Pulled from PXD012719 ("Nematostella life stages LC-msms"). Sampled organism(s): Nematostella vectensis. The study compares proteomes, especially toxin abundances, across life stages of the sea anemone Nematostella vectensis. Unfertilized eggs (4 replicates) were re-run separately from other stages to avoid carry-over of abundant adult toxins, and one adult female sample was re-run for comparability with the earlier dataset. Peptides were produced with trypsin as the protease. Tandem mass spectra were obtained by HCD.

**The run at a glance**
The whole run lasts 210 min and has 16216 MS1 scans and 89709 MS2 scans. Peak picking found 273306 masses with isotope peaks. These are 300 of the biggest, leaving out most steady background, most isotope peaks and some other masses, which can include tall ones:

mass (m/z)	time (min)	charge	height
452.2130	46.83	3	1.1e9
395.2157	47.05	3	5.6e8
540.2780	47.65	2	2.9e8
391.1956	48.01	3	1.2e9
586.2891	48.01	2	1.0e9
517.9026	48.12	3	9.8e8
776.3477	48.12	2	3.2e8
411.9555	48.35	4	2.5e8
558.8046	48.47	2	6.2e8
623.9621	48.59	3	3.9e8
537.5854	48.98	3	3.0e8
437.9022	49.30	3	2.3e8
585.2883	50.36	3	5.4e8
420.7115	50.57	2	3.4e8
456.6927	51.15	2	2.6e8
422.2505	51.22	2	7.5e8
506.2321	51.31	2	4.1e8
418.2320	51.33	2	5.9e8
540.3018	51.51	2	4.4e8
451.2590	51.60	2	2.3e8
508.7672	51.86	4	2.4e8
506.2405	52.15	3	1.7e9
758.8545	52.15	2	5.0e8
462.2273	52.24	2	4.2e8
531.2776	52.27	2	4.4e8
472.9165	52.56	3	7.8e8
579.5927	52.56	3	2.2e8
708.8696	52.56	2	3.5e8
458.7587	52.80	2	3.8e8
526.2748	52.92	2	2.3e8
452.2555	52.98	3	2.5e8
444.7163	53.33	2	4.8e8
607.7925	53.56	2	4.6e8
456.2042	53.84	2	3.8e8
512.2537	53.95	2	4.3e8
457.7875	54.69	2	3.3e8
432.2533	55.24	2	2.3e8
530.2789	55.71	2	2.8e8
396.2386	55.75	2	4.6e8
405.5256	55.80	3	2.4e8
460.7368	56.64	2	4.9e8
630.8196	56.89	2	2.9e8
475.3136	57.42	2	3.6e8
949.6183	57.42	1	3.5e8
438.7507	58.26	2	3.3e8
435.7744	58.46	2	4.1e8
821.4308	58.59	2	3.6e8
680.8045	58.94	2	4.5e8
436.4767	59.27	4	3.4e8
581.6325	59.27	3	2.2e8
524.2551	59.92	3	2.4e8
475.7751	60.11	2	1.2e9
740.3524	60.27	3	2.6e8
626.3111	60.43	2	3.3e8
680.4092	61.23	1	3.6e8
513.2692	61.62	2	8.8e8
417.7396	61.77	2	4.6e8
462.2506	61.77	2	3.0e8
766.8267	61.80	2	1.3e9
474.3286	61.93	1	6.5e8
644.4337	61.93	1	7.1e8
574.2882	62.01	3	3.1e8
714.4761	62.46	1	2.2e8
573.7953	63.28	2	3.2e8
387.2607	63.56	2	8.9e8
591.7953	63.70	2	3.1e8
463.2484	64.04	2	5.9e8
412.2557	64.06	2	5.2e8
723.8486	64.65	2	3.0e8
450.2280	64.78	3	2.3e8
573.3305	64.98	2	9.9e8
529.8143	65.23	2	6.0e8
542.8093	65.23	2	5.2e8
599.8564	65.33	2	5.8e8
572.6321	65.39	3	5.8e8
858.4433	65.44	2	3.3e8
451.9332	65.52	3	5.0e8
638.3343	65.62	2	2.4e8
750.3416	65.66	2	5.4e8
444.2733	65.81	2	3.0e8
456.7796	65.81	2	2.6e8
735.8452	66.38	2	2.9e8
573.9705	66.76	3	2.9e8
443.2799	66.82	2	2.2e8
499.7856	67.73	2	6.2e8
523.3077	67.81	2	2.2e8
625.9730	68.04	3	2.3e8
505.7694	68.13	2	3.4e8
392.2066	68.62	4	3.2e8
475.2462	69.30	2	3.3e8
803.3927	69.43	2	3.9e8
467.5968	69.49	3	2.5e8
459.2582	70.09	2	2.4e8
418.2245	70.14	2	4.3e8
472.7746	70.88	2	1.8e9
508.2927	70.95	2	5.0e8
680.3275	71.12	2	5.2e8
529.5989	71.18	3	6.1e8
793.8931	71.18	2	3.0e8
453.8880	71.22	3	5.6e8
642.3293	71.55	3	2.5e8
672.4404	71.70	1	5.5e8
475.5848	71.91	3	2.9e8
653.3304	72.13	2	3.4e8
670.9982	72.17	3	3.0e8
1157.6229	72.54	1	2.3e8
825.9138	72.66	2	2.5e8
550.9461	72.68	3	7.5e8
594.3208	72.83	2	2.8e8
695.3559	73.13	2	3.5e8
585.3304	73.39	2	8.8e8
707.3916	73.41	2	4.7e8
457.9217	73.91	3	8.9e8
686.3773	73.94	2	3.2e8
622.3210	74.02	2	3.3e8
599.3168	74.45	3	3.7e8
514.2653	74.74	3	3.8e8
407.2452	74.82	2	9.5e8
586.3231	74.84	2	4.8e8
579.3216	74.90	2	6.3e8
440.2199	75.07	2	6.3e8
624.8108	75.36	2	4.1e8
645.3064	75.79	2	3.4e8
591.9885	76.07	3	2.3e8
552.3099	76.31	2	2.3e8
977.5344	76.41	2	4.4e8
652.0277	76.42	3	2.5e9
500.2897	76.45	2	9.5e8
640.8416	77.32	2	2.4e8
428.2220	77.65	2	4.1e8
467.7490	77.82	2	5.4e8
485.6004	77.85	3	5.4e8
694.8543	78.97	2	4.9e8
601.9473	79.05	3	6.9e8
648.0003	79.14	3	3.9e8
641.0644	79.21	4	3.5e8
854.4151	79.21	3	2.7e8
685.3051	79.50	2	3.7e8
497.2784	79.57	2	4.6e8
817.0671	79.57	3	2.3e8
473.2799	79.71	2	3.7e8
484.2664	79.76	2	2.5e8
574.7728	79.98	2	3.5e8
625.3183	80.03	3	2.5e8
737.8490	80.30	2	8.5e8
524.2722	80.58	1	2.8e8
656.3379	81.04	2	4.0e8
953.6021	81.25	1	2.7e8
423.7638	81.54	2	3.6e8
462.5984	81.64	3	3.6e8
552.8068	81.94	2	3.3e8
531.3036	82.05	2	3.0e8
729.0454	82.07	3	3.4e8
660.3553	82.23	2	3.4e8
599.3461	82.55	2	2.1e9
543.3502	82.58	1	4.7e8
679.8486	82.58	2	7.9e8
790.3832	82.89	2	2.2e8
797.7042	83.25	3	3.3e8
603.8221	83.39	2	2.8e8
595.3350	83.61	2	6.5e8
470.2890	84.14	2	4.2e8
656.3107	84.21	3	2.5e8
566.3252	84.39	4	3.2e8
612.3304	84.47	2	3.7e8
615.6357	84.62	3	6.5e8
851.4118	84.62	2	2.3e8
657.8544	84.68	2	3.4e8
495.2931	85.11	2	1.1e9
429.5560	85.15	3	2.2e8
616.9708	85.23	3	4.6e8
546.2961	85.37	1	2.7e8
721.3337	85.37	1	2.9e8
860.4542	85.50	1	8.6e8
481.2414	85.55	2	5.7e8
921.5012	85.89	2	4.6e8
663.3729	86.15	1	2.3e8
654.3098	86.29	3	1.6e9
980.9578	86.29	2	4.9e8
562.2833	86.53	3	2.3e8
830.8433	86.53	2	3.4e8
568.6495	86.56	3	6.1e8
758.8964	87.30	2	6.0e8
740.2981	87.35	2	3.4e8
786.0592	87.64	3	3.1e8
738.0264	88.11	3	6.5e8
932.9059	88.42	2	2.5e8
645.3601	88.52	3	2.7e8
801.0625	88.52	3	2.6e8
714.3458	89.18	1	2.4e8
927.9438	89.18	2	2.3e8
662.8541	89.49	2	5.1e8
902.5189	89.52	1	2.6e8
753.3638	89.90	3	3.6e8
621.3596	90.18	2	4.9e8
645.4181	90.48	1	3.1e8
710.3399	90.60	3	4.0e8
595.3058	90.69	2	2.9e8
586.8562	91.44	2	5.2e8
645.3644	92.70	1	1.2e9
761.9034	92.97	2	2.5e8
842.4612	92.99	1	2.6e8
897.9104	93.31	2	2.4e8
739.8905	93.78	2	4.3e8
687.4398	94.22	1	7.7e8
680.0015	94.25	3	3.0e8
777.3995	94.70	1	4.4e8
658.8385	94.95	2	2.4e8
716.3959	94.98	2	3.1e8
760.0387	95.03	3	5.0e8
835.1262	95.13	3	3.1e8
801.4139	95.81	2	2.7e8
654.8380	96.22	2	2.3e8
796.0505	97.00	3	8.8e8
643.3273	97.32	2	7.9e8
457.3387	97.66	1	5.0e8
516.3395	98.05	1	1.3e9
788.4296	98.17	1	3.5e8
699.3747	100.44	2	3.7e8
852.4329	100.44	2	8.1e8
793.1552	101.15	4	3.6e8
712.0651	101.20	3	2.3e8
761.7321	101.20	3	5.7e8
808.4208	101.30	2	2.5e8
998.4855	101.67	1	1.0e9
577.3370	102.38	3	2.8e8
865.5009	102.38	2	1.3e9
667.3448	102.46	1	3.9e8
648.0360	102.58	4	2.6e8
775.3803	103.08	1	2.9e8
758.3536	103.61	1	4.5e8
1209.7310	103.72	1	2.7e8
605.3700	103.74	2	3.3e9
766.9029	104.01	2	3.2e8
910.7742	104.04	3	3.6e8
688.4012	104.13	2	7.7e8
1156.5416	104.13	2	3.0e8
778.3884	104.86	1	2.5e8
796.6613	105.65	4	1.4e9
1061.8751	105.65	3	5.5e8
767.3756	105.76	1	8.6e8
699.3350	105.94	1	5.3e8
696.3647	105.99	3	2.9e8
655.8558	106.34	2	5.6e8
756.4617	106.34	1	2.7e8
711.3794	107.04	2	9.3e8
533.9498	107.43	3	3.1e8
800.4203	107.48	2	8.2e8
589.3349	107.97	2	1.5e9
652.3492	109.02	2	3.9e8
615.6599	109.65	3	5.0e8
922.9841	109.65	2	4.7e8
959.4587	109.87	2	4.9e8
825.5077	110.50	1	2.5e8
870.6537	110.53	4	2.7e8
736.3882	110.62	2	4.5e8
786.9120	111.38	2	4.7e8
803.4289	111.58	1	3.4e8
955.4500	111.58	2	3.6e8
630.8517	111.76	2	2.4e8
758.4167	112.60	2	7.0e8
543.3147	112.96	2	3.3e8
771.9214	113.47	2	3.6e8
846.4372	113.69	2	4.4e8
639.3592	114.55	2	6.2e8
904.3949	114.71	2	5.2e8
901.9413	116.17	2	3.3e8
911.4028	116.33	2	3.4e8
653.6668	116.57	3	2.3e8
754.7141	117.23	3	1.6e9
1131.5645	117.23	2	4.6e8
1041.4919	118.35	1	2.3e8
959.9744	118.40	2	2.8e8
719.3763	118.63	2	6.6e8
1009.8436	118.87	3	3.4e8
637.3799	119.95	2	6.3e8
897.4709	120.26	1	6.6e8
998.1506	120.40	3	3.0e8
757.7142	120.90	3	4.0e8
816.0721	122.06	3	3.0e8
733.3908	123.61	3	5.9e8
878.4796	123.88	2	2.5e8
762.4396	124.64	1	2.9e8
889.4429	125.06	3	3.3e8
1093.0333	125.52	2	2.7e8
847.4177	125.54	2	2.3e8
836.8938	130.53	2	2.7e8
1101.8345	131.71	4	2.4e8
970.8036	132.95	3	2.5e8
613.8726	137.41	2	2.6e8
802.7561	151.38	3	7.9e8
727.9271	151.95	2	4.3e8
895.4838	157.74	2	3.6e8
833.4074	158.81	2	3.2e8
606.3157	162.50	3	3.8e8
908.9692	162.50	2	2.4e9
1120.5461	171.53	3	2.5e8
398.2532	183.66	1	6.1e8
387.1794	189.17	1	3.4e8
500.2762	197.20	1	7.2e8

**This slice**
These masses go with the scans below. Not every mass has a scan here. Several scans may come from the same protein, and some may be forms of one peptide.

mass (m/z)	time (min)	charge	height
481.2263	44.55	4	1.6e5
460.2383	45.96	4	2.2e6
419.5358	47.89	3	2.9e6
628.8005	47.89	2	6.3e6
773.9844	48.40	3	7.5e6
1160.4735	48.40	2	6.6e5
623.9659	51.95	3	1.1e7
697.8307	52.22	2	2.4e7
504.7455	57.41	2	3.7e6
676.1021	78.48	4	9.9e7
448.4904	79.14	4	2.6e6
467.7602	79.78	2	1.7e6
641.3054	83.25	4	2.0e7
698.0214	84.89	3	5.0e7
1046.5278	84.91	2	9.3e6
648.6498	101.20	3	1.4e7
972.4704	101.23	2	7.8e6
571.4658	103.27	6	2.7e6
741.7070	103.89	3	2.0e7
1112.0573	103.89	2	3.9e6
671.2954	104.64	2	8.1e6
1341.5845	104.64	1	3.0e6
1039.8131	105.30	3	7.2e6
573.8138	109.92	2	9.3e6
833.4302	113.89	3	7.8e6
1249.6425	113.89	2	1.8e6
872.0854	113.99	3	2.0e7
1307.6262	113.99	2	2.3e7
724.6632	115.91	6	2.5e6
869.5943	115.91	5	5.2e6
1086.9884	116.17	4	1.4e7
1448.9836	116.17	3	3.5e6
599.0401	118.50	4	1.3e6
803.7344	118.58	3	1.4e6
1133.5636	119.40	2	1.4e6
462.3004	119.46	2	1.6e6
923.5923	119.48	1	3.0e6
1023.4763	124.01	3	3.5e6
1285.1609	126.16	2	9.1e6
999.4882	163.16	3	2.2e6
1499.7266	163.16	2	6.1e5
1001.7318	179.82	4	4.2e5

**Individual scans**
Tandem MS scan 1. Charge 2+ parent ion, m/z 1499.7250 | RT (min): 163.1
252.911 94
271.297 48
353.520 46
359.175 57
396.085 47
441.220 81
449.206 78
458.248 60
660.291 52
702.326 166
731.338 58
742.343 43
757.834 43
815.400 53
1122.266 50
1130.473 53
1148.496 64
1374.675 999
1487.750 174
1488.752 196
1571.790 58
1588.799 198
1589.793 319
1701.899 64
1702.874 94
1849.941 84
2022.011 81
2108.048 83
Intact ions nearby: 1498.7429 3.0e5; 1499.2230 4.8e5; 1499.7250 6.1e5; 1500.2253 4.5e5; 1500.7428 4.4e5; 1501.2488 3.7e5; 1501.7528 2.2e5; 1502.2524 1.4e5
Putative peptide: QMVVSDVMEEFLTIPAYEVLC(+57.02)NPSPK as its M+2 isotope
Certainty: 90%
Source protein: Malate synthase (NEMVEDRAFT_v1g160432, A7RM90)
Interpreted peaks:
702.326,y6+
815.400,y7+
1374.675,y12+
1487.750,y13+
1588.799,y14+
1701.899,y15+
359.175,b3+
458.248,b4+
660.291,b6+
1148.496,b10+
1571.790,y14-NH3+
441.220,b4-NH3+
742.343,b7-NH3+
1130.473,b10-H2O+
1488.752,y13+ iso1
1589.793,y14+ iso1

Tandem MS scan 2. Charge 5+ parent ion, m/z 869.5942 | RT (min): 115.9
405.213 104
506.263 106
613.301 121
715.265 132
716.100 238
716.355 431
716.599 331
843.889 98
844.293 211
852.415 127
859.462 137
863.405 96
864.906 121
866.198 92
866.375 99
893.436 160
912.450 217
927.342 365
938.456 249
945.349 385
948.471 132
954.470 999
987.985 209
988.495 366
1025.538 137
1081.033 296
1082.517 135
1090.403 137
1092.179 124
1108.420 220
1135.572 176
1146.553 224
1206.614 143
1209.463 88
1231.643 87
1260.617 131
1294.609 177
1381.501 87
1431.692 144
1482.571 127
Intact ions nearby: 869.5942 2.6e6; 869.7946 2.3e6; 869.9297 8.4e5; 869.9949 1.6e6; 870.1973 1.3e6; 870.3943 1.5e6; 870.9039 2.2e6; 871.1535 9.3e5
Putative peptide: AHFDEDETYTDGTPSGTNLMWVATHEFGHALGLEHSDVR as its M+1 isotope
Certainty: 75%
Competing matches: AHFDEDETYTDGTPSGTN(+0.98)LMWVATHEFGHALGLEHSDVR - 15%
Source protein: Peptidase metallopeptidase domain-containing protein (NEMVEDRAFT_v1g82725, A7RIQ1)
Interpreted peaks, assuming the first:
613.301,y5+
912.450,y8+
1025.538,y9+
852.415,y15++
938.456,y17++
987.985,y18++
1081.033,y19++
1146.553,y20++
954.470,y26+++
715.265,b6+
945.349,b8+
1108.420,b9+
1209.463,b10+
1381.501,b12+
1482.571,b13+
843.889,y15-NH3++
927.342,b8-H2O+
1090.403,b9-H2O+
988.495,y18++ iso1

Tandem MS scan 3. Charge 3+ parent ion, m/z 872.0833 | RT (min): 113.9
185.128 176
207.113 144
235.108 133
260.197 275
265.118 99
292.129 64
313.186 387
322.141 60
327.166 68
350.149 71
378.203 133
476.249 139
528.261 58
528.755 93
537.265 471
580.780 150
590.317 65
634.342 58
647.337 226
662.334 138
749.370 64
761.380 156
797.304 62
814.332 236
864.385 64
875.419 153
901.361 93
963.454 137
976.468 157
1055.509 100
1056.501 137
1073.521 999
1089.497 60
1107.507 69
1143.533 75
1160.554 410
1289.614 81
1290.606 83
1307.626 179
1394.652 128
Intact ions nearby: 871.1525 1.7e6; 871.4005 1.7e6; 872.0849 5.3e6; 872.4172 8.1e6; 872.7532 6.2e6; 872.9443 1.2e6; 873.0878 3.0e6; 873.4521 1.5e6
Putative peptide: ALQYWSDVSGLSFSPTNNGGSADIK
Certainty: 99%
Source protein: Peptidase metallopeptidase domain-containing protein (NEMVEDRAFT_v1g82725, A7RIQ1)
Interpreted peaks:
260.197,y2+
590.317,y6+
647.337,y7+
761.380,y8+
875.419,y9+
976.468,y10+
1073.521,y11+
537.265,y11++
1160.554,y12+
580.780,y12++
1394.652,y14+
185.128,b2+
313.186,b3+
476.249,b4+
662.334,b5+
864.385,b7+
963.454,b8+
1107.507,b10+
1307.626,b12+
1055.509,y11-H2O+
1056.501,y11-NH3+
528.261,y11-H2O++
528.755,y11-NH3++
1143.533,y12-NH3+
1089.497,b10-H2O+
1289.614,b12-H2O+
1290.606,b12-NH3+
207.113,internal SF-CO
235.108,internal SF
292.129,internal QY
322.141,internal SFS
350.149,internal YW

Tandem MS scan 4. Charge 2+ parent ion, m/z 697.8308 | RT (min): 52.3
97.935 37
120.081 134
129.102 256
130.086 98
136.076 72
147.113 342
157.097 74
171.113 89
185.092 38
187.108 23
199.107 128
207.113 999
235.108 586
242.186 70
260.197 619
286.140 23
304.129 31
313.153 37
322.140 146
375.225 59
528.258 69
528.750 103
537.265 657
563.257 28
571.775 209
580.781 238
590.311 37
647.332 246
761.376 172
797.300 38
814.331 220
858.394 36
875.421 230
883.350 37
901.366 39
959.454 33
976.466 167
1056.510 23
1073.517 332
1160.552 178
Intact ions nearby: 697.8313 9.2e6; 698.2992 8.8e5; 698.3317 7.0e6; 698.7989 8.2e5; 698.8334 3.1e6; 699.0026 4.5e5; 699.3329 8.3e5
Against scan 3, this peptide measures about 1219.58 Da lighter. Recurring here: that scan's y7+, y8+, y9+, y10+, y11+, y11++, y12+ and y12++.
Putative peptide: SFSPTNNGGSADIK
Certainty: 99%
Source protein: Peptidase metallopeptidase domain-containing protein (NEMVEDRAFT_v1g82725, A7RIQ1)
Interpreted peaks:
147.113,y1+
260.197,y2+
375.225,y3+
590.311,y6+
647.332,y7+
761.376,y8+
875.421,y9+
976.466,y10+
1073.517,y11+
537.265,y11++
1160.552,y12+
580.781,y12++
235.108,b2+
322.140,b3+
129.102,y1-H2O+
130.086,y1-NH3+
242.186,y2-H2O+
858.394,y9-NH3+
528.258,y11-H2O++
528.750,y11-NH3++
571.775,y12-H2O++
304.129,b3-H2O+
207.113,a2+
157.097,internal SP-CO
171.113,internal PT-CO
185.092,internal SP
199.107,internal PT
286.140,internal SPT
313.153,internal PTN
120.081,imm(F)

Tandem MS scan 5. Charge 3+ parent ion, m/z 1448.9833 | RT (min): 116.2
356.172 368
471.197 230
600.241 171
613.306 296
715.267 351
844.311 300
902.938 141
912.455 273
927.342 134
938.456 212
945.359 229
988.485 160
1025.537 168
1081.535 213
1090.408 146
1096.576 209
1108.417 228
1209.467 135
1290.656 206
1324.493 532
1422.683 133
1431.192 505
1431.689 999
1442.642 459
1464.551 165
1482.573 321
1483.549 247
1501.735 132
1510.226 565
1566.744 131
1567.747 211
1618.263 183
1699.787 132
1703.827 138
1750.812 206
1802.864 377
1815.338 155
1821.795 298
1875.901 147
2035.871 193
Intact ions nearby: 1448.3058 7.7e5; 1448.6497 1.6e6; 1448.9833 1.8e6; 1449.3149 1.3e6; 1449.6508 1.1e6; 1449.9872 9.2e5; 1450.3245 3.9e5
Putative peptide: AHFDEDETYTDGTPSGTNLMWVATHEFGHALGLEHSDVR as its M+2 isotope
Certainty: 98%
Source protein: Peptidase metallopeptidase domain-containing protein (NEMVEDRAFT_v1g82725, A7RIQ1)
Interpreted peaks:
613.306,y5+
912.455,y8+
1025.537,y9+
1096.576,y10+
1290.656,y12+
1703.827,y15+
902.938,y16++
1875.901,y17+
938.456,y17++
1431.192,y26++
1510.226,y28++
1567.747,y29++
1618.263,y30++
1699.787,y31++
356.172,b3+
471.197,b4+
600.241,b5+
715.267,b6+
844.311,b7+
945.359,b8+
1108.417,b9+
1209.467,b10+
1324.493,b11+
1482.573,b13+
1422.683,y26-NH3++
927.342,b8-H2O+
1090.408,b9-H2O+
1464.551,b13-H2O+
1442.642,prec-NH3+++
1431.689,y26++ iso1

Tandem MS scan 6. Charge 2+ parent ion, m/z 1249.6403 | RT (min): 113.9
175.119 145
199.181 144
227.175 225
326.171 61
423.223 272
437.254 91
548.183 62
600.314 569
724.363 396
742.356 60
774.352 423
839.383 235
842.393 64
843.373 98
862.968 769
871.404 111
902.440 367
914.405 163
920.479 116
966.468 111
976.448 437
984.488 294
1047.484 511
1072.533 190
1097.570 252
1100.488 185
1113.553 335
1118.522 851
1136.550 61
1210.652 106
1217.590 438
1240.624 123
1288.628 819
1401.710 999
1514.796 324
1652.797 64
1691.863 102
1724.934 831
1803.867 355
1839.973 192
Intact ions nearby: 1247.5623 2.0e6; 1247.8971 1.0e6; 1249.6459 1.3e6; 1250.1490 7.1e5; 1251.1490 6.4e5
Putative peptide: LLESSEDPLILAVAAHDTGEYVR
Certainty: 99%
Source protein: V-type proton ATPase subunit H (NEMVEDRAFT_v1g164874, A7S0D1)
Interpreted peaks:
175.119,y1+
437.254,y3+
724.363,y6+
839.383,y7+
976.448,y8+
1047.484,y9+
1118.522,y10+
1217.590,y11+
1288.628,y12+
1401.710,y13+
1514.796,y14+
1724.934,y16+
862.968,y16++
1839.973,y17+
920.479,y17++
1136.550,y21++
227.175,b2+
774.352,b7+
871.404,b8+
984.488,b9+
1097.570,b10+
1210.652,b11+
966.468,b9-H2O+
199.181,a2+
1240.624,prec-H2O++
326.171,internal DPL

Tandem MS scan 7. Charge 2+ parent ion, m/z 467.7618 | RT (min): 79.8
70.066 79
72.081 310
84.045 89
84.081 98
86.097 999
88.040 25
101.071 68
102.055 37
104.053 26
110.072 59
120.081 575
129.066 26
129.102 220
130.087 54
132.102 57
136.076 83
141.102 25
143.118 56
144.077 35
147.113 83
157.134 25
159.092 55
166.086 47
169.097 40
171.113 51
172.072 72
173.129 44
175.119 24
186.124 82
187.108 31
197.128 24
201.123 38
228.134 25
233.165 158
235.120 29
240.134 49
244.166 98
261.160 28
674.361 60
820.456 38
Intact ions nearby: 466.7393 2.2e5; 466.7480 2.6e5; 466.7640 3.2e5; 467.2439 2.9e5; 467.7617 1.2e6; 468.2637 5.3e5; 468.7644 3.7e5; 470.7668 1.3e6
Putative peptide: FLWNVQK
Certainty: 60%
Source protein: b(0,+)-type amino acid transporter 1 (NEMVEDRAFT_v1g167234, A7S703), if the peptide is right
Interpreted peaks:
147.113,y1+
674.361,y5+
261.160,b2+
129.102,y1-H2O+
130.087,y1-NH3+
233.165,a2+
228.134,internal VQ
72.081,imm(V)
84.045,imm(Q-NH3)
84.081,imm(K-NH3)
86.097,imm(L/I)
101.071,imm(Q)
120.081,imm(F)
159.092,imm(W)

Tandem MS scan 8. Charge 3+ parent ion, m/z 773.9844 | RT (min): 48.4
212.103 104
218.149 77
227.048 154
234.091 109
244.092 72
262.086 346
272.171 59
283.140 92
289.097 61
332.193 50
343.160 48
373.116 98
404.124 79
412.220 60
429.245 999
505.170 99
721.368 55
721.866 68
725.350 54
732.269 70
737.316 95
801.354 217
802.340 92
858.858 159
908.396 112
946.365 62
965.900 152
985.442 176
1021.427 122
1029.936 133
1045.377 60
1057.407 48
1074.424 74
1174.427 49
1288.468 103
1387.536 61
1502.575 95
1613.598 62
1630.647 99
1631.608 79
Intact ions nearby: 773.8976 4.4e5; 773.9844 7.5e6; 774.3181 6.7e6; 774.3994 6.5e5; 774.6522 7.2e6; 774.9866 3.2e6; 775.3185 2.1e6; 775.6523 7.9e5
Putative peptide: TC(+57.02)QDVNEC(+57.02)GRDPSPC(+57.02)DPNAK
Certainty: 99%
Source protein: EGF-like domain-containing protein (NEMVEDRAFT_v1g67572, A7RGE3)
Interpreted peaks:
218.149,y2+
332.193,y3+
429.245,y4+
801.354,y7+
985.442,y9+
737.316,y13++
858.858,y15++
908.396,y16++
965.900,y17++
1029.936,y18++
262.086,b2+
505.170,b4+
946.365,b16++
412.220,y4-NH3+
1021.427,y18-NH3++
373.116,b3-NH3+
1502.575,b13-NH3+
234.091,a2+
212.103,internal PN
244.092,internal QD
283.140,internal PNA
289.097,internal C(+57.02)Q
343.160,internal QDV
404.124,internal C(+57.02)QD

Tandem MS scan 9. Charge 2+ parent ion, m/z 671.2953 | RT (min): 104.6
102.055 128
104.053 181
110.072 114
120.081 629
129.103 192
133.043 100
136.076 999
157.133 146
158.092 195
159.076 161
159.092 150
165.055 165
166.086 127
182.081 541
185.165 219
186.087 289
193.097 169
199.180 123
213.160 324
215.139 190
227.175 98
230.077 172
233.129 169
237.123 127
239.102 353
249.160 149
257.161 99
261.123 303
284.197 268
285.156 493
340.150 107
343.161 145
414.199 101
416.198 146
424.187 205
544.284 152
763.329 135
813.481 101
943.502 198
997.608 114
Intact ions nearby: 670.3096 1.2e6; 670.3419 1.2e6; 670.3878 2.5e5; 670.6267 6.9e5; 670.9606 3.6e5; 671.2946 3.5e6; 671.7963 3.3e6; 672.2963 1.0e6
Putative peptide: NAVMYPYYTGY
Certainty: 99%
Source protein: Peptidase metallopeptidase domain-containing protein (NEMVEDRAFT_v1g82725, A7RIQ1)
Interpreted peaks:
182.081,y1+
239.102,y2+
340.150,y3+
763.329,y6+
186.087,b2+
285.156,b3+
416.198,b4+
158.092,a2+
257.161,a3+
159.076,internal TG
233.129,internal YP-CO
261.123,internal YP
424.187,internal YPY
104.053,imm(M)
136.076,imm(Y)

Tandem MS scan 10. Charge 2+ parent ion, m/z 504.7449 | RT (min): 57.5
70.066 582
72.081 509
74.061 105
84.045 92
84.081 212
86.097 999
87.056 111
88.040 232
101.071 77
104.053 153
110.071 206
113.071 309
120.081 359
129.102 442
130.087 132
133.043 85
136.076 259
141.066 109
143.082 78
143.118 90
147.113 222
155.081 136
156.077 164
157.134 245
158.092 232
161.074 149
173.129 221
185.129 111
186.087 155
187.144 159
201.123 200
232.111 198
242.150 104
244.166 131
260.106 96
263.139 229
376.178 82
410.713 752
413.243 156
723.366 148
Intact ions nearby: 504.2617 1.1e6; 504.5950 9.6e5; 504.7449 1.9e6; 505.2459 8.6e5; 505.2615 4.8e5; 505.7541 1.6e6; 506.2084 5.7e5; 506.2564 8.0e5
Putative peptide: GMPGFSTSPK
Certainty: 90%
Source protein: Isovaleryl-CoA dehydrogenase, mitochondrial (NEMVEDRAFT_v1g194219, A7SWC2)
Interpreted peaks:
147.113,y1+
244.166,y2+
723.366,y7+
410.713,y8++
129.102,y1-H2O+
130.087,y1-NH3+
161.074,a2+
70.066,imm(P)
74.061,imm(T)
84.081,imm(K-NH3)
104.053,imm(M)
120.081,imm(F)

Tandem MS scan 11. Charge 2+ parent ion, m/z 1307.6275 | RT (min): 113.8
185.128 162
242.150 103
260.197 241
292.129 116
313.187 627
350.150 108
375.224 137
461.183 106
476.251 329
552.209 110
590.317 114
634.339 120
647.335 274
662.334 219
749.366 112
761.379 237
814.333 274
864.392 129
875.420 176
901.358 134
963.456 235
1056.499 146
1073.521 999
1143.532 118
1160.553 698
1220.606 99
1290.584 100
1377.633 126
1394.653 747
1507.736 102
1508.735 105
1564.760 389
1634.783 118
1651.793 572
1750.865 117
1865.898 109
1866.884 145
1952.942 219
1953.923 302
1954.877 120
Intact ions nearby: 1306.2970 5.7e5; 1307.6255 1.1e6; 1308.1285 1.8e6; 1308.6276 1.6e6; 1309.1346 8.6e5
Same neutral mass as scan 3, in a different charge state and at about the same time. The peaks in common include scan 3's y2+, y6+, y7+, y8+, y9+, y11+, y12+ and y14+.
Putative peptide: ALQYWSDVSGLSFSPTNNGGSADIK
Certainty: 99%
Source protein: Peptidase metallopeptidase domain-containing protein (NEMVEDRAFT_v1g82725, A7RIQ1)
Interpreted peaks:
260.197,y2+
375.224,y3+
590.317,y6+
647.335,y7+
761.379,y8+
875.420,y9+
1073.521,y11+
1160.553,y12+
1394.653,y14+
1507.736,y15+
1564.760,y16+
1651.793,y17+
1750.865,y18+
1865.898,y19+
1952.942,y20+
185.128,b2+
313.187,b3+
476.251,b4+
662.334,b5+
749.366,b6+
864.392,b7+
963.456,b8+
1220.606,b11+
1056.499,y11-NH3+
1143.532,y12-NH3+
1377.633,y14-NH3+
1634.783,y17-NH3+
634.339,a5+
242.150,internal LQ
292.129,internal QY
350.150,internal YW
552.209,internal YWSD
1508.735,y15+ iso1

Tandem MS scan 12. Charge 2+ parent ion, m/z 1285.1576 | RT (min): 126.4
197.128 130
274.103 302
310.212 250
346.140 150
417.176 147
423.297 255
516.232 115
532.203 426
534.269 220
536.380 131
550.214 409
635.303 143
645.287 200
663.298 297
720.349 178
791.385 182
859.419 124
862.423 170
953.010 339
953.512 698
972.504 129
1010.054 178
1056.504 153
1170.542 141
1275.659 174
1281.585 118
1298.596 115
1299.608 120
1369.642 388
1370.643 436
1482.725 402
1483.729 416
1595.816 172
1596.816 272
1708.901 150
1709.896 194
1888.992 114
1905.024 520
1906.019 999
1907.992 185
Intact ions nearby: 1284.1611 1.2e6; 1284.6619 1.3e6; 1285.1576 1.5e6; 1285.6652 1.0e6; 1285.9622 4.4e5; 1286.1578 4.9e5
Putative peptide: FNPWIGGSILASLGSFQQMWISK as its M+2 isotope
Certainty: 50%
Source protein: Actin-like protein 6A (NEMVEDRAFT_v1g157748, A7REX7), if the peptide is right
Interpreted peaks:
1482.725,y13+
1595.816,y14+
1708.901,y15+
859.419,b8+
972.504,b9+
1483.729,b15-NH3+
1275.659,prec-NH3++
1596.816,y14+ iso1
1709.896,y15+ iso1

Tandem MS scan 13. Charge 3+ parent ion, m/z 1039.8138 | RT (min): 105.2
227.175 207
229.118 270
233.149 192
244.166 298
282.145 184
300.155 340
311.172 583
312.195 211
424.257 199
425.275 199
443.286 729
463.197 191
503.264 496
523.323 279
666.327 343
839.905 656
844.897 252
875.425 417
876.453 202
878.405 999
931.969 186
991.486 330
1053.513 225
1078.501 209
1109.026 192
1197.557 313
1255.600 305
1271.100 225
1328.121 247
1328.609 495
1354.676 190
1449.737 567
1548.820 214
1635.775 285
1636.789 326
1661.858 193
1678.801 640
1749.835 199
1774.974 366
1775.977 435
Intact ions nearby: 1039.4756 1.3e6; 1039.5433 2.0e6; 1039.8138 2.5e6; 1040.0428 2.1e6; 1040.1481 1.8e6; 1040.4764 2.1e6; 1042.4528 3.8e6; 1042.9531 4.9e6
Putative peptide: EVAYNFC(+57.02)QNELAPYADQIDKENNFPK
Certainty: 90%
Source protein: Isovaleryl-CoA dehydrogenase, mitochondrial (NEMVEDRAFT_v1g194219, A7SWC2)
Interpreted peaks:
244.166,y2+
876.453,y7+
991.486,y8+
1678.801,y14+
839.905,y14++
1749.835,y15+
875.425,y15++
931.969,y16++
1053.513,y18++
1197.557,y20++
1271.100,y21++
1328.121,y22++
229.118,b2+
300.155,b3+
1109.026,y19-NH3++
282.145,b3-H2O+

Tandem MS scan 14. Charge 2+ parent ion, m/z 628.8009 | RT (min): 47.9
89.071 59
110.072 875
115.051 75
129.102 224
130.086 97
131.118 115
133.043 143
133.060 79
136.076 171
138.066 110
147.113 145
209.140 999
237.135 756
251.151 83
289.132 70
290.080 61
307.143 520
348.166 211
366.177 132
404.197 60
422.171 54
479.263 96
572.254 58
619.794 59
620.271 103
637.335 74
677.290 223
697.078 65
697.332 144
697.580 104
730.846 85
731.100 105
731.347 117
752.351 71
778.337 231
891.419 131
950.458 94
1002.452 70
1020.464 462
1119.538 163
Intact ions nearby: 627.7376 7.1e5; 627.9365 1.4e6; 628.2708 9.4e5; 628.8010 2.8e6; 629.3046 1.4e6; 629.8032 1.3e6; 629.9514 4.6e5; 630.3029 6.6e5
Putative peptide: HVEITGPTDC(+57.02)K
Certainty: 99%
Source protein: Malate synthase (NEMVEDRAFT_v1g160432, A7RM90)
Interpreted peaks:
147.113,y1+
307.143,y2+
422.171,y3+
620.271,y5+
677.290,y6+
778.337,y7+
891.419,y8+
1020.464,y9+
1119.538,y10+
237.135,b2+
366.177,b3+
479.263,b4+
637.335,b6+
950.458,b9+
129.102,y1-H2O+
130.086,y1-NH3+
289.132,y2-H2O+
1002.452,y9-H2O+
348.166,b3-H2O+
209.140,a2+
619.794,prec-H2O++
110.072,imm(H)
133.043,imm(C(cam))

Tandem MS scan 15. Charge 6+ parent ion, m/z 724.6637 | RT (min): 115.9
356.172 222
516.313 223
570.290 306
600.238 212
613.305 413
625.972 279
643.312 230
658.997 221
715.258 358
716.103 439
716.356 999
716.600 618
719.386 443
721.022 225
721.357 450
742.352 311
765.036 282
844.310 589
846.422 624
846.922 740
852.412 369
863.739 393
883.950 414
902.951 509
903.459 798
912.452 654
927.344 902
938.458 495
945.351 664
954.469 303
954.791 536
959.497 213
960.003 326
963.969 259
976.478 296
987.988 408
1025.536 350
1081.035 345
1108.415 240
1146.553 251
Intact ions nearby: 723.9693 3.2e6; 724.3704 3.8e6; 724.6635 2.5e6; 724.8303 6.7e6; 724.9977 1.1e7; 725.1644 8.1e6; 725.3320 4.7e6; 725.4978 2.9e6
Putative peptide: AHFDEDETYTDGTPSGTNLMWVATHEFGHALGLEHSDVR
Certainty: 90%
Source protein: Peptidase metallopeptidase domain-containing protein (NEMVEDRAFT_v1g82725, A7RIQ1)
Interpreted peaks:
613.305,y5+
742.352,y6+
912.452,y8+
1025.536,y9+
852.412,y15++
902.951,y16++
938.458,y17++
625.972,y17+++
987.988,y18++
658.997,y18+++
1081.035,y19++
721.022,y19+++
1146.553,y20++
954.469,y26+++
356.172,b3+
600.238,b5+
715.258,b6+
844.310,b7+
945.351,b8+
1108.415,b9+
927.344,b8-H2O+
570.290,internal PSGTNL
721.357,y19+++ iso1
903.459,y16++ iso1

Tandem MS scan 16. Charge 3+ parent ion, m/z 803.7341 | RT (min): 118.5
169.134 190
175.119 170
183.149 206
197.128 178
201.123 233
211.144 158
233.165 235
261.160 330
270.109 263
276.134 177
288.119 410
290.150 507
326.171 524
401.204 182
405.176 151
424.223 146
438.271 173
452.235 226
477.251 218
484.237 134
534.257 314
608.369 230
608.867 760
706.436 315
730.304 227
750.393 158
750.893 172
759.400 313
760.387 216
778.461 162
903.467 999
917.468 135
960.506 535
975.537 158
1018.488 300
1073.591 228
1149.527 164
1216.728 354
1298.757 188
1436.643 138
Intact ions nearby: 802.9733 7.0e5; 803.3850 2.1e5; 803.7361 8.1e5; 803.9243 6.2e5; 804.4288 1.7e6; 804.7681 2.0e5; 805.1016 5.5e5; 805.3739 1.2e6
Putative peptide: FQEIAGLP(+15.99)VTGEMDPDTIAQMK as its M+2 isotope
Certainty: 75%
Source protein: Peptidase metallopeptidase domain-containing protein (NEMVEDRAFT_v1g82725, A7RIQ1), if the peptide is right
Interpreted peaks:
477.251,y4+
903.467,y8+
452.235,y8++
1018.488,y9+
1149.527,y10+
1436.643,y13+
276.134,b2+
405.176,b3+
759.400,b7+
270.109,internal TGE-H2O
288.119,internal TGE
401.204,internal DTIA

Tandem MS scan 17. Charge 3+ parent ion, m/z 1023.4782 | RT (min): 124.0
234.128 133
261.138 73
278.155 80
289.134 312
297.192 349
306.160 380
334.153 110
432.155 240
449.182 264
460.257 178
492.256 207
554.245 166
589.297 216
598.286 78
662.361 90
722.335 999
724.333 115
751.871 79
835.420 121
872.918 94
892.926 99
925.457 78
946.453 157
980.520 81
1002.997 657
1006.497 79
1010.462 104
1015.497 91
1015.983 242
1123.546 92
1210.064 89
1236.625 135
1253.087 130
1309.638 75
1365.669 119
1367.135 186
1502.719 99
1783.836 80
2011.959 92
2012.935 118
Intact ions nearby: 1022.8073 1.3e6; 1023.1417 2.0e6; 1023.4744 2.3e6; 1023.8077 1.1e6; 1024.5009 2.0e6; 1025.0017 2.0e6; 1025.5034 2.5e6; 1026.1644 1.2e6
Putative peptide: WFDLSLEERPDLIDDEEEIPAKYED as its M+2 isotope
Certainty: 90%
Source protein: b(0,+)-type amino acid transporter 1 (NEMVEDRAFT_v1g167234, A7S703)
Interpreted peaks:
554.245,y4+
722.335,y6+
835.420,y7+
1253.087,y21++
1367.135,y23++
334.153,b2+
449.182,b3+
946.453,y8-H2O+
306.160,a2+
297.192,internal PAK
460.257,internal PAKY
589.297,internal PAKYE

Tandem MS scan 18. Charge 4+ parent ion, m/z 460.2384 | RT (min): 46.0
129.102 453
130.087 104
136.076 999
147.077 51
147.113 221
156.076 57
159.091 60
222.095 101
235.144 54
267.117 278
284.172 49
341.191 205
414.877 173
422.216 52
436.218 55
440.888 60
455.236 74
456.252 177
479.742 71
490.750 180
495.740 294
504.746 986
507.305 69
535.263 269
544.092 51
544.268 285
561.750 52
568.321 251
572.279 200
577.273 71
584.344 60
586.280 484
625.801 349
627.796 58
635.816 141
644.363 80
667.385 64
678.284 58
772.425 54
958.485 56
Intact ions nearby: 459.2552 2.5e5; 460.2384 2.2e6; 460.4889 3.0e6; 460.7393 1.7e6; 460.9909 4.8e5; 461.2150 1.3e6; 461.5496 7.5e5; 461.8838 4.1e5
Putative peptide: LRADKDGDHYVLNGHK
Certainty: 99%
Source protein: Isovaleryl-CoA dehydrogenase, mitochondrial (NEMVEDRAFT_v1g194219, A7SWC2)
Interpreted peaks:
147.113,y1+
284.172,y2+
341.191,y3+
455.236,y4+
568.321,y5+
667.385,y6+
627.796,y11++
456.252,b4+
584.344,b5+
436.218,b8++
504.746,b9++
586.280,b10++
635.816,b11++
129.102,y1-H2O+
130.087,y1-NH3+
495.740,b9-H2O++
577.273,b10-H2O++
422.216,internal LNGH
136.076,imm(Y)

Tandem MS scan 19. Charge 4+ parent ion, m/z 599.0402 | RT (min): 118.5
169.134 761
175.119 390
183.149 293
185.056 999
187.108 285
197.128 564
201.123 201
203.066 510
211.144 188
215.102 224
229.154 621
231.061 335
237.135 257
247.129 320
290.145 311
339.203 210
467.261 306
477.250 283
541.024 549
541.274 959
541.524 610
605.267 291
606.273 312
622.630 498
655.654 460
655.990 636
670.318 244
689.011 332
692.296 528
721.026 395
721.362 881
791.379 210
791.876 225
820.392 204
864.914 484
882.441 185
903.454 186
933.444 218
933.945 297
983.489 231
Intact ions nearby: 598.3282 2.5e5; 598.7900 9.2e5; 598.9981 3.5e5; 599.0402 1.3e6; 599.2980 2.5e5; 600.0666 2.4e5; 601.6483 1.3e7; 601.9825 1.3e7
Putative peptide: FQ(+0.98)EIAGLPVTGEMDPDTIAQMK as its M+1 isotope
Certainty: 40%
Source protein: Peptidase metallopeptidase domain-containing protein (NEMVEDRAFT_v1g82725, A7RIQ1), if the peptide is right
Interpreted peaks:
477.250,y4+
903.454,y8+
864.914,y16-NH3++

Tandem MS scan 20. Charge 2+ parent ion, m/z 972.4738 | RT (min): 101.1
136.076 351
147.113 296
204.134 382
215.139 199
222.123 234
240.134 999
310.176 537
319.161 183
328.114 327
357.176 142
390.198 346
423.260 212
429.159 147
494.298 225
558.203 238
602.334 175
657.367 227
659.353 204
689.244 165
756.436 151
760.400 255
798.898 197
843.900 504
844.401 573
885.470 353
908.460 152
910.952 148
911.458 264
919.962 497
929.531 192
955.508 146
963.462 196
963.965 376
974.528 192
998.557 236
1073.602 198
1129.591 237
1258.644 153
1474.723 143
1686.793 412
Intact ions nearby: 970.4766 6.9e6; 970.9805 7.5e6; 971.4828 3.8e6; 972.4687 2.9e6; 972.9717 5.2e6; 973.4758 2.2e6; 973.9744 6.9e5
Putative peptide: EKPDDTEMLEVYALYK
Certainty: 99%
Source protein: ACB domain-containing protein (NEMVEDRAFT_v1g81002, A7RG39)
Interpreted peaks:
147.113,y1+
310.176,y2+
423.260,y3+
494.298,y4+
657.367,y5+
756.436,y6+
885.470,y7+
998.557,y8+
1129.591,y9+
1258.644,y10+
1474.723,y12+
1686.793,y14+
843.900,y14++
240.134,b2-H2O+
963.462,prec-H2O++
963.965,prec-NH3++
328.114,internal PDD
429.159,internal PDDT
558.203,internal PDDTE
689.244,internal PDDTEM
136.076,imm(Y)
844.401,y14++ iso1

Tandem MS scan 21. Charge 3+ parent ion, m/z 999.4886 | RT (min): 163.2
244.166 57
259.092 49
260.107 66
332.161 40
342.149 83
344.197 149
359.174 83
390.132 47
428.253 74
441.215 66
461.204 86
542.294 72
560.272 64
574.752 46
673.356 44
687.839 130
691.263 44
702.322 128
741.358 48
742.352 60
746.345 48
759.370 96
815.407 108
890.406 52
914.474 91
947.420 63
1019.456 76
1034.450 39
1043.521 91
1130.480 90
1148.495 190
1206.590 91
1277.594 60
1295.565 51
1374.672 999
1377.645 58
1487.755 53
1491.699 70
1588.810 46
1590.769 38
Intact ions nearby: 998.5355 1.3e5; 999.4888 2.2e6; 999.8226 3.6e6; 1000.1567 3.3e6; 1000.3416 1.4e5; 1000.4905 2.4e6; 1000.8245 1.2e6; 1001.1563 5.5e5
Putative peptide: QMVVSDVMEEFLTIPAYEVLC(+57.02)NPSPK
Certainty: 99%
Source protein: Malate synthase (NEMVEDRAFT_v1g160432, A7RM90)
Interpreted peaks:
244.166,y2+
428.253,y4+
542.294,y5+
702.322,y6+
815.407,y7+
914.474,y8+
1043.521,y9+
1206.590,y10+
1374.672,y12+
687.839,y12++
1487.755,y13+
1588.810,y14+
260.107,b2+
359.174,b3+
759.370,b7+
890.406,b8+
1019.456,b9+
1148.495,b10+
1295.565,b11+
342.149,b3-NH3+
441.215,b4-NH3+
741.358,b7-H2O+
742.352,b7-NH3+
1130.480,b10-H2O+
1491.699,b13-H2O+
259.092,internal EE
332.161,internal PAY
390.132,internal MEE
461.204,internal PAYE
560.272,internal PAYEV
673.356,internal PAYEVL

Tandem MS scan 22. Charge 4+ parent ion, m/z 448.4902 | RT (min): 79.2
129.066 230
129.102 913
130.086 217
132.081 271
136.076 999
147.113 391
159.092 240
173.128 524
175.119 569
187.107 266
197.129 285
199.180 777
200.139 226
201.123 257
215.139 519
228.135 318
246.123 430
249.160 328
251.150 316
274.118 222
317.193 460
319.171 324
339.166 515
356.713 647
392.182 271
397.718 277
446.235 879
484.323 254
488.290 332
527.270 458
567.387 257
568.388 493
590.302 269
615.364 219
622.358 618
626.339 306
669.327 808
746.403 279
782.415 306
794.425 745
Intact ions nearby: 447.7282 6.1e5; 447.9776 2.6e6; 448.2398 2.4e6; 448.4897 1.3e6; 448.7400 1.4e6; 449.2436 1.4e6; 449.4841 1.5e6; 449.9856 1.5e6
Putative peptide: IEQFDLHIPAVNTHR as its M+1 isotope
Certainty: 85%
Source protein: 6-phosphofructo-2-kinase domain-containing protein (NEMVEDRAFT_v1g234745, A7S156)
Interpreted peaks:
175.119,y1+
527.270,y4+
626.339,y5+
794.425,y7+
397.718,y7++
215.139,a2+

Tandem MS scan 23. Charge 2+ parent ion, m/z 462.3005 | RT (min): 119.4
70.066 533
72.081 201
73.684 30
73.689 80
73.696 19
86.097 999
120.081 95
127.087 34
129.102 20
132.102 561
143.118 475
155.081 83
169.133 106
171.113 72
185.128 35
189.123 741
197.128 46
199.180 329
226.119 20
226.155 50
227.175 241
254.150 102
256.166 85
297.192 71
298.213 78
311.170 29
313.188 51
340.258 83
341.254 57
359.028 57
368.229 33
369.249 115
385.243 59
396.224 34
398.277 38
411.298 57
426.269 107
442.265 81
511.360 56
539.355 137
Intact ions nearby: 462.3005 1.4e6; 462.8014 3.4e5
Putative peptide: LILAAGPVGL
Certainty: 99%
Source protein: Isovaleryl-CoA dehydrogenase, mitochondrial (NEMVEDRAFT_v1g194219, A7SWC2)
Interpreted peaks:
132.102,y1+
189.123,y2+
385.243,y4+
442.265,y5+
227.175,b2+
340.258,b3+
411.298,b4+
539.355,b6+
171.113,y2-H2O+
199.180,a2+
511.360,a6+
127.087,internal GP-CO
155.081,internal GP
169.133,internal PV-CO
185.128,internal LA
197.128,internal PV
226.119,internal AGP
254.150,internal GPV
256.166,internal LAA
298.213,internal ILA
311.170,internal GPVG
313.188,internal LAAG
369.249,internal ILAA
70.066,imm(P)
72.081,imm(V)
86.097,imm(L/I)

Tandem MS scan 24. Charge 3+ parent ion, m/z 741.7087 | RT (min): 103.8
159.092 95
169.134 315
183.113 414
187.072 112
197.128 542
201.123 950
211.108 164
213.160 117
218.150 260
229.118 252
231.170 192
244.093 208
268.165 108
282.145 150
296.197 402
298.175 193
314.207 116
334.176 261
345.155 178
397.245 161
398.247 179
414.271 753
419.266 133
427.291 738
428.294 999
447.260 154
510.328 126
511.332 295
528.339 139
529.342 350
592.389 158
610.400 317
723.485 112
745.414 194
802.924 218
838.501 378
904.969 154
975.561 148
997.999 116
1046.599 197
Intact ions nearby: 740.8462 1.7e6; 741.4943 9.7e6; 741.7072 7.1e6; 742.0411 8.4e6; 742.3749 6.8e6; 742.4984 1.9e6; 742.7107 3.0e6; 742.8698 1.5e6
Putative peptide: EVADGFDGTWVAHPDLVPVAK
Certainty: 90%
Source protein: Malate synthase (NEMVEDRAFT_v1g160432, A7RM90)
Interpreted peaks:
218.150,y2+
414.271,y4+
838.501,y8+
975.561,y9+
1046.599,y10+
745.414,y14++
802.924,y15++
904.969,y17++
997.999,y19++
229.118,b2+
397.245,y4-NH3+
211.108,b2-H2O+
282.145,b3-H2O+
201.123,a2+
244.093,internal ADG
268.165,internal PVA
296.197,internal VPV
345.155,internal GTW
159.092,imm(W)

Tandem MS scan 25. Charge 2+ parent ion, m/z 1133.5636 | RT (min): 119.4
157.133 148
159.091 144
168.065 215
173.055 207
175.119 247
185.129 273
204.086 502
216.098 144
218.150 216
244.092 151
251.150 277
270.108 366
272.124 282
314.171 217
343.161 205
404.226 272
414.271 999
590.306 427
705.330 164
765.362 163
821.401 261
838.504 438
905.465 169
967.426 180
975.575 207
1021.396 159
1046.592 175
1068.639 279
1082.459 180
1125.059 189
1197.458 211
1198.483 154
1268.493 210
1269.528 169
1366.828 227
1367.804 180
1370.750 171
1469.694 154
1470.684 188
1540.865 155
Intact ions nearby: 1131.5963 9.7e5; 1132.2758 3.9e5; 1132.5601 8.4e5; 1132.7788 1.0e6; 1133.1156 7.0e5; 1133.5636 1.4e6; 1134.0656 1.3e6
Putative peptide: (+43.01)-EVADGFDGTWVAHPDLVPVAK
Certainty: 40%
Source protein: Malate synthase (NEMVEDRAFT_v1g160432, A7RM90), if the peptide is right
Interpreted peaks:
218.150,y2+
414.271,y4+
838.504,y8+
1046.592,y10+
173.055,b1+
272.124,b2+
343.161,b3+
244.092,internal ADG
159.091,imm(W)

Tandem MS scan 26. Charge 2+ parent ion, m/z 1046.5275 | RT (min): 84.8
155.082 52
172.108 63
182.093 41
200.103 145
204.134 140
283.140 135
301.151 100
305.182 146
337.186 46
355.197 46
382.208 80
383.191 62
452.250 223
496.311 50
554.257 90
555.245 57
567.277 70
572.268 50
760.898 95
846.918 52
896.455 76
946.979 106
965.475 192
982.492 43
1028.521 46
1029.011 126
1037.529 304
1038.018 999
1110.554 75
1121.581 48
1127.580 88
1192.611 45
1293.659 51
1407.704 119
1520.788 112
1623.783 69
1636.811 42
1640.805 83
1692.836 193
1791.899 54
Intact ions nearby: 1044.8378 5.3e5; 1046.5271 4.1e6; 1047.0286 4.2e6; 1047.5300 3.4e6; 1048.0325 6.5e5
Putative peptide: QATVGDINTARPGMLDFTGK
Certainty: 99%
Source protein: ACB domain-containing protein (NEMVEDRAFT_v1g81002, A7RG39)
Interpreted peaks:
204.134,y2+
305.182,y3+
452.250,y4+
567.277,y5+
965.475,y9+
1121.581,y10+
1192.611,y11+
1293.659,y12+
1407.704,y13+
1520.788,y14+
760.898,y14++
1692.836,y16+
846.918,y16++
1791.899,y17+
896.455,y17++
946.979,y18++
982.492,y19++
200.103,b2+
301.151,b3+
572.268,b6+
1127.580,b11+
1640.805,b16+
182.093,b2-H2O+
283.140,b3-H2O+
382.208,b4-H2O+
383.191,b4-NH3+
554.257,b6-H2O+
555.245,b6-NH3+
1110.554,b11-NH3+
1623.783,b16-NH3+
172.108,a2+
1037.529,prec-H2O++
1038.018,prec-NH3++
155.082,internal PG

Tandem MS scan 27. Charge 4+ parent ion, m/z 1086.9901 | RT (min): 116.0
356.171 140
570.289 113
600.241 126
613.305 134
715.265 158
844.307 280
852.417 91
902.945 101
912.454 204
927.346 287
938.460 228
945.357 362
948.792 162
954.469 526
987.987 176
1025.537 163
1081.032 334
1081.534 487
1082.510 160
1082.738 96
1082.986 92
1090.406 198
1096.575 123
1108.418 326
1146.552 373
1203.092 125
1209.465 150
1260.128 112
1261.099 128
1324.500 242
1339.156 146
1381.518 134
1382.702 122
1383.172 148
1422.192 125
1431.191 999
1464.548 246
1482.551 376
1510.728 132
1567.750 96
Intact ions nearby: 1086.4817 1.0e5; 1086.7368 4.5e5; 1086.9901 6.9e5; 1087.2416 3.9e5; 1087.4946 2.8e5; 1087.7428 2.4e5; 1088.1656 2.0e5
Putative peptide: AHFDEDETYTDGTPSGTNLMWVATHEFGHALGLEHSDVR as its M+2 isotope
Certainty: 99%
Source protein: Peptidase metallopeptidase domain-containing protein (NEMVEDRAFT_v1g82725, A7RIQ1)
Interpreted peaks:
613.305,y5+
912.454,y8+
1025.537,y9+
1096.575,y10+
852.417,y15++
902.945,y16++
938.460,y17++
987.987,y18++
1081.032,y19++
1146.552,y20++
1203.092,y21++
1260.128,y22++
1339.156,y24++
1431.191,y26++
954.469,y26+++
1567.750,y29++
356.171,b3+
600.241,b5+
715.265,b6+
844.307,b7+
945.357,b8+
1108.418,b9+
1209.465,b10+
1324.500,b11+
1381.518,b12+
1482.551,b13+
1422.192,y26-H2O++
927.346,b8-H2O+
1090.406,b9-H2O+
1464.548,b13-H2O+
570.289,internal PSGTNL
1081.534,y19++ iso1

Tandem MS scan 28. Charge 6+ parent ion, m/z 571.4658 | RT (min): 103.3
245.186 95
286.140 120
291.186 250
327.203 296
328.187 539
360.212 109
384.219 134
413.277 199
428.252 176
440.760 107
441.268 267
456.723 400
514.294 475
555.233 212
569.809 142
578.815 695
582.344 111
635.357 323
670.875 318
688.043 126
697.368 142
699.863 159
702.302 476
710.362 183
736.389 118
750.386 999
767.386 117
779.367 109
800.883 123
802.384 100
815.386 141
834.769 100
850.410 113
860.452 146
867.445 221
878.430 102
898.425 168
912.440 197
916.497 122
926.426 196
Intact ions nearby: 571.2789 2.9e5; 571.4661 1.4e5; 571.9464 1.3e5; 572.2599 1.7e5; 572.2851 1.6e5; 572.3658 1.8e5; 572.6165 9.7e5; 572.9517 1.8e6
Putative peptide: GVEVVSDVHPDHAHILSYQALEFLADLHRR
Certainty: 90%
Source protein: Malate synthase (NEMVEDRAFT_v1g160432, A7RM90)
Interpreted peaks:
291.186,y4++
384.219,y6++
440.760,y7++
514.294,y8++
578.815,y9++
635.357,y10++
670.875,y11++
916.497,y15++
834.769,y21+++
286.140,b3+
569.809,y9-H2O++
328.187,internal VEV

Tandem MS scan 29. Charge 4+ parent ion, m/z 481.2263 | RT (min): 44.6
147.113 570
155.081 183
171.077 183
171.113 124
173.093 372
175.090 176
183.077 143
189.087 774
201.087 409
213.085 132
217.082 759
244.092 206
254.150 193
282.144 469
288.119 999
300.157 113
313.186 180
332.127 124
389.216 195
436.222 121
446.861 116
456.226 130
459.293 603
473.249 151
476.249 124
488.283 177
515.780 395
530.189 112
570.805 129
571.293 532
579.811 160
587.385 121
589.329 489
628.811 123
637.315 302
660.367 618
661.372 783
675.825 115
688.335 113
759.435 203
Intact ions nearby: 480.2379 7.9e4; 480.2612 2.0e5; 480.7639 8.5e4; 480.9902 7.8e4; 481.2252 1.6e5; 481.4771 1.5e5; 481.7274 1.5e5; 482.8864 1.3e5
Putative peptide: SEAMETDQANEEKPSKK
Certainty: 99%
Source protein: Actin-like protein 6A (NEMVEDRAFT_v1g157748, A7REX7)
Interpreted peaks:
147.113,y1+
459.293,y4+
587.385,y5+
515.780,y9++
579.811,y10++
637.315,y11++
217.082,b2+
288.119,b3+
570.805,y10-H2O++
571.293,y10-NH3++
628.811,y11-NH3++
530.189,b5-H2O+
189.087,a2+
173.093,internal EA-CO
183.077,internal EA-H2O
201.087,internal EA
244.092,internal DQ
313.186,internal KPS
332.127,internal EAM

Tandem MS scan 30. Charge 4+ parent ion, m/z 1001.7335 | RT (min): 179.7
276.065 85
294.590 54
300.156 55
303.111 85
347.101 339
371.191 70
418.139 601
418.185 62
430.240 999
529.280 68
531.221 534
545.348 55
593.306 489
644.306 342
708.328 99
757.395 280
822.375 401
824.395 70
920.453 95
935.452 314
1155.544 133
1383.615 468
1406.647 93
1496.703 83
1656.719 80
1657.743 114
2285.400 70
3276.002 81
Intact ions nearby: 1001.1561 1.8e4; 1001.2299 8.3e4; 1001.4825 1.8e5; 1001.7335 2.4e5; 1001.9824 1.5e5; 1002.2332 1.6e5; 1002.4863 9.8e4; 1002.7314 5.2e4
Putative peptide: DC(+57.02)AAIILYTAENATQVALDAIQC(+57.02)LGGNGYINDYPTGR as its M+2 isotope
Certainty: 85%
Source protein: Isovaleryl-CoA dehydrogenase, mitochondrial (NEMVEDRAFT_v1g194219, A7SWC2)
Interpreted peaks:
430.240,y4+
593.306,y5+
708.328,y6+
822.375,y7+
935.452,y8+
1155.544,y10+
1383.615,y13+
1496.703,y14+
1656.719,y15+
276.065,b2+
347.101,b3+
418.139,b4+
531.221,b5+
644.306,b6+
757.395,b7+
920.453,b8+
1406.647,b13+
300.156,internal ALD
303.111,internal C(+57.02)AA
371.191,internal ALDA

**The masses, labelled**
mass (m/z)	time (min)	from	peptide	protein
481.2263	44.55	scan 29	SEAMETDQANEEKPSKK	Actin-like protein 6A (A7REX7)
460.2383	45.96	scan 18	LRADKDGDHYVLNGHK	Isovaleryl-CoA dehydrogenase, mitochondrial (A7SWC2)
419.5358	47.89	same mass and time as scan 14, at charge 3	HVEITGPTDC(+57.02)K	Malate synthase (A7RM90)
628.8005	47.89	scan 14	HVEITGPTDC(+57.02)K	Malate synthase (A7RM90)
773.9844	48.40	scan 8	TC(+57.02)QDVNEC(+57.02)GRDPSPC(+57.02)DPNAK	EGF-like domain-containing protein (A7RGE3)
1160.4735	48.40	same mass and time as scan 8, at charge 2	TC(+57.02)QDVNEC(+57.02)GRDPSPC(+57.02)DPNAK	EGF-like domain-containing protein (A7RGE3)
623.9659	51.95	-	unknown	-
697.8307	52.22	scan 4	SFSPTNNGGSADIK	Peptidase metallopeptidase domain-containing protein (A7RIQ1)
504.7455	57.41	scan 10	GMPGFSTSPK	Isovaleryl-CoA dehydrogenase, mitochondrial (A7SWC2)
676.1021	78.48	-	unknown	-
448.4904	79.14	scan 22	IEQFDLHIPAVNTHR as its M+1 isotope	6-phosphofructo-2-kinase domain-containing protein (A7S156)
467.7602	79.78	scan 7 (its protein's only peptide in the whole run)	FLWNVQK (uncertain)	b(0,+)-type amino acid transporter 1 (A7S703), if the peptide is right (rests on one peptide)
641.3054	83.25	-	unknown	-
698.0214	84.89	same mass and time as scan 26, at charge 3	QATVGDINTARPGMLDFTGK	ACB domain-containing protein (A7RG39)
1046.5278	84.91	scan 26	QATVGDINTARPGMLDFTGK	ACB domain-containing protein (A7RG39)
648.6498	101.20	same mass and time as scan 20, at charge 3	EKPDDTEMLEVYALYK	ACB domain-containing protein (A7RG39)
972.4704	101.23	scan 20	EKPDDTEMLEVYALYK	ACB domain-containing protein (A7RG39)
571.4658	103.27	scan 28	GVEVVSDVHPDHAHILSYQALEFLADLHRR	Malate synthase (A7RM90)
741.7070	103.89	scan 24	EVADGFDGTWVAHPDLVPVAK	Malate synthase (A7RM90)
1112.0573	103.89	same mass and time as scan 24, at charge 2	EVADGFDGTWVAHPDLVPVAK	Malate synthase (A7RM90)
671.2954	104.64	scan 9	NAVMYPYYTGY	Peptidase metallopeptidase domain-containing protein (A7RIQ1)
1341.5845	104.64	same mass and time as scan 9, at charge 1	NAVMYPYYTGY	Peptidase metallopeptidase domain-containing protein (A7RIQ1)
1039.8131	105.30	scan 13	EVAYNFC(+57.02)QNELAPYADQIDKENNFPK	Isovaleryl-CoA dehydrogenase, mitochondrial (A7SWC2)
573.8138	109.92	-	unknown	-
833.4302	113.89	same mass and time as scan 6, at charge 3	LLESSEDPLILAVAAHDTGEYVR	V-type proton ATPase subunit H (A7S0D1)
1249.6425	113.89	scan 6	LLESSEDPLILAVAAHDTGEYVR	V-type proton ATPase subunit H (A7S0D1)
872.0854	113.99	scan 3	ALQYWSDVSGLSFSPTNNGGSADIK	Peptidase metallopeptidase domain-containing protein (A7RIQ1)
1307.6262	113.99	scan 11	ALQYWSDVSGLSFSPTNNGGSADIK	Peptidase metallopeptidase domain-containing protein (A7RIQ1)
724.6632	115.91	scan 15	AHFDEDETYTDGTPSGTNLMWVATHEFGHALGLEHSDVR	Peptidase metallopeptidase domain-containing protein (A7RIQ1)
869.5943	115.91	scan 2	AHFDEDETYTDGTPSGTNLMWVATHEFGHALGLEHSDVR as its M+1 isotope (uncertain)	Peptidase metallopeptidase domain-containing protein (A7RIQ1)
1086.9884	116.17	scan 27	AHFDEDETYTDGTPSGTNLMWVATHEFGHALGLEHSDVR as its M+2 isotope	Peptidase metallopeptidase domain-containing protein (A7RIQ1)
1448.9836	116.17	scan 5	AHFDEDETYTDGTPSGTNLMWVATHEFGHALGLEHSDVR as its M+2 isotope	Peptidase metallopeptidase domain-containing protein (A7RIQ1)
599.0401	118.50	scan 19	FQ(+0.98)EIAGLPVTGEMDPDTIAQMK as its M+1 isotope (only a guess)	Peptidase metallopeptidase domain-containing protein (A7RIQ1), if the peptide is right
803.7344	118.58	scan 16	FQEIAGLP(+15.99)VTGEMDPDTIAQMK as its M+2 isotope (uncertain)	Peptidase metallopeptidase domain-containing protein (A7RIQ1), if the peptide is right
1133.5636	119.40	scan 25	(+43.01)-EVADGFDGTWVAHPDLVPVAK (only a guess)	Malate synthase (A7RM90), if the peptide is right
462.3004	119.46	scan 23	LILAAGPVGL	Isovaleryl-CoA dehydrogenase, mitochondrial (A7SWC2)
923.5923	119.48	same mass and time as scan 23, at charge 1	LILAAGPVGL	Isovaleryl-CoA dehydrogenase, mitochondrial (A7SWC2)
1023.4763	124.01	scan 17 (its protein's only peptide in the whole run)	WFDLSLEERPDLIDDEEEIPAKYED as its M+2 isotope	b(0,+)-type amino acid transporter 1 (A7S703) (rests on one peptide)
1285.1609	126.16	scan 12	FNPWIGGSILASLGSFQQMWISK as its M+2 isotope (only a guess)	Actin-like protein 6A (A7REX7), if the peptide is right
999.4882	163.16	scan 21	QMVVSDVMEEFLTIPAYEVLC(+57.02)NPSPK	Malate synthase (A7RM90)
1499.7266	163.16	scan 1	QMVVSDVMEEFLTIPAYEVLC(+57.02)NPSPK as its M+2 isotope	Malate synthase (A7RM90)
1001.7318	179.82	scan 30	DC(+57.02)AAIILYTAENATQVALDAIQC(+57.02)LGGNGYINDYPTGR as its M+2 isotope	Isovaleryl-CoA dehydrogenase, mitochondrial (A7SWC2)

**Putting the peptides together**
- Scans 1, 14, 21, 24 and 28: 4 peptides of Malate synthase (NEMVEDRAFT_v1g160432, A7RM90). These scans cover residues 8-37, 86-96, 352-372 and 504-529 of its 530 residues. Scan 25 may belong here too.
- Scans 2, 3, 4, 5, 9, 11, 15 and 27: 4 peptides of Peptidase metallopeptidase domain-containing protein (NEMVEDRAFT_v1g82725, A7RIQ1). These scans cover residues 91-115 and 154-203 of its 222 residues. Scans 16 and 19 may belong here too.
- Scans 10, 13, 18, 23 and 30: 5 peptides of Isovaleryl-CoA dehydrogenase, mitochondrial (NEMVEDRAFT_v1g194219, A7SWC2). These scans cover residues 50-75, 177-192, 229-238, 284-293 and 355-391 of its 422 residues.
- Scans 20 and 26: 2 peptides of ACB domain-containing protein (NEMVEDRAFT_v1g81002, A7RG39). These scans cover residues 13-48 of its 61 residues.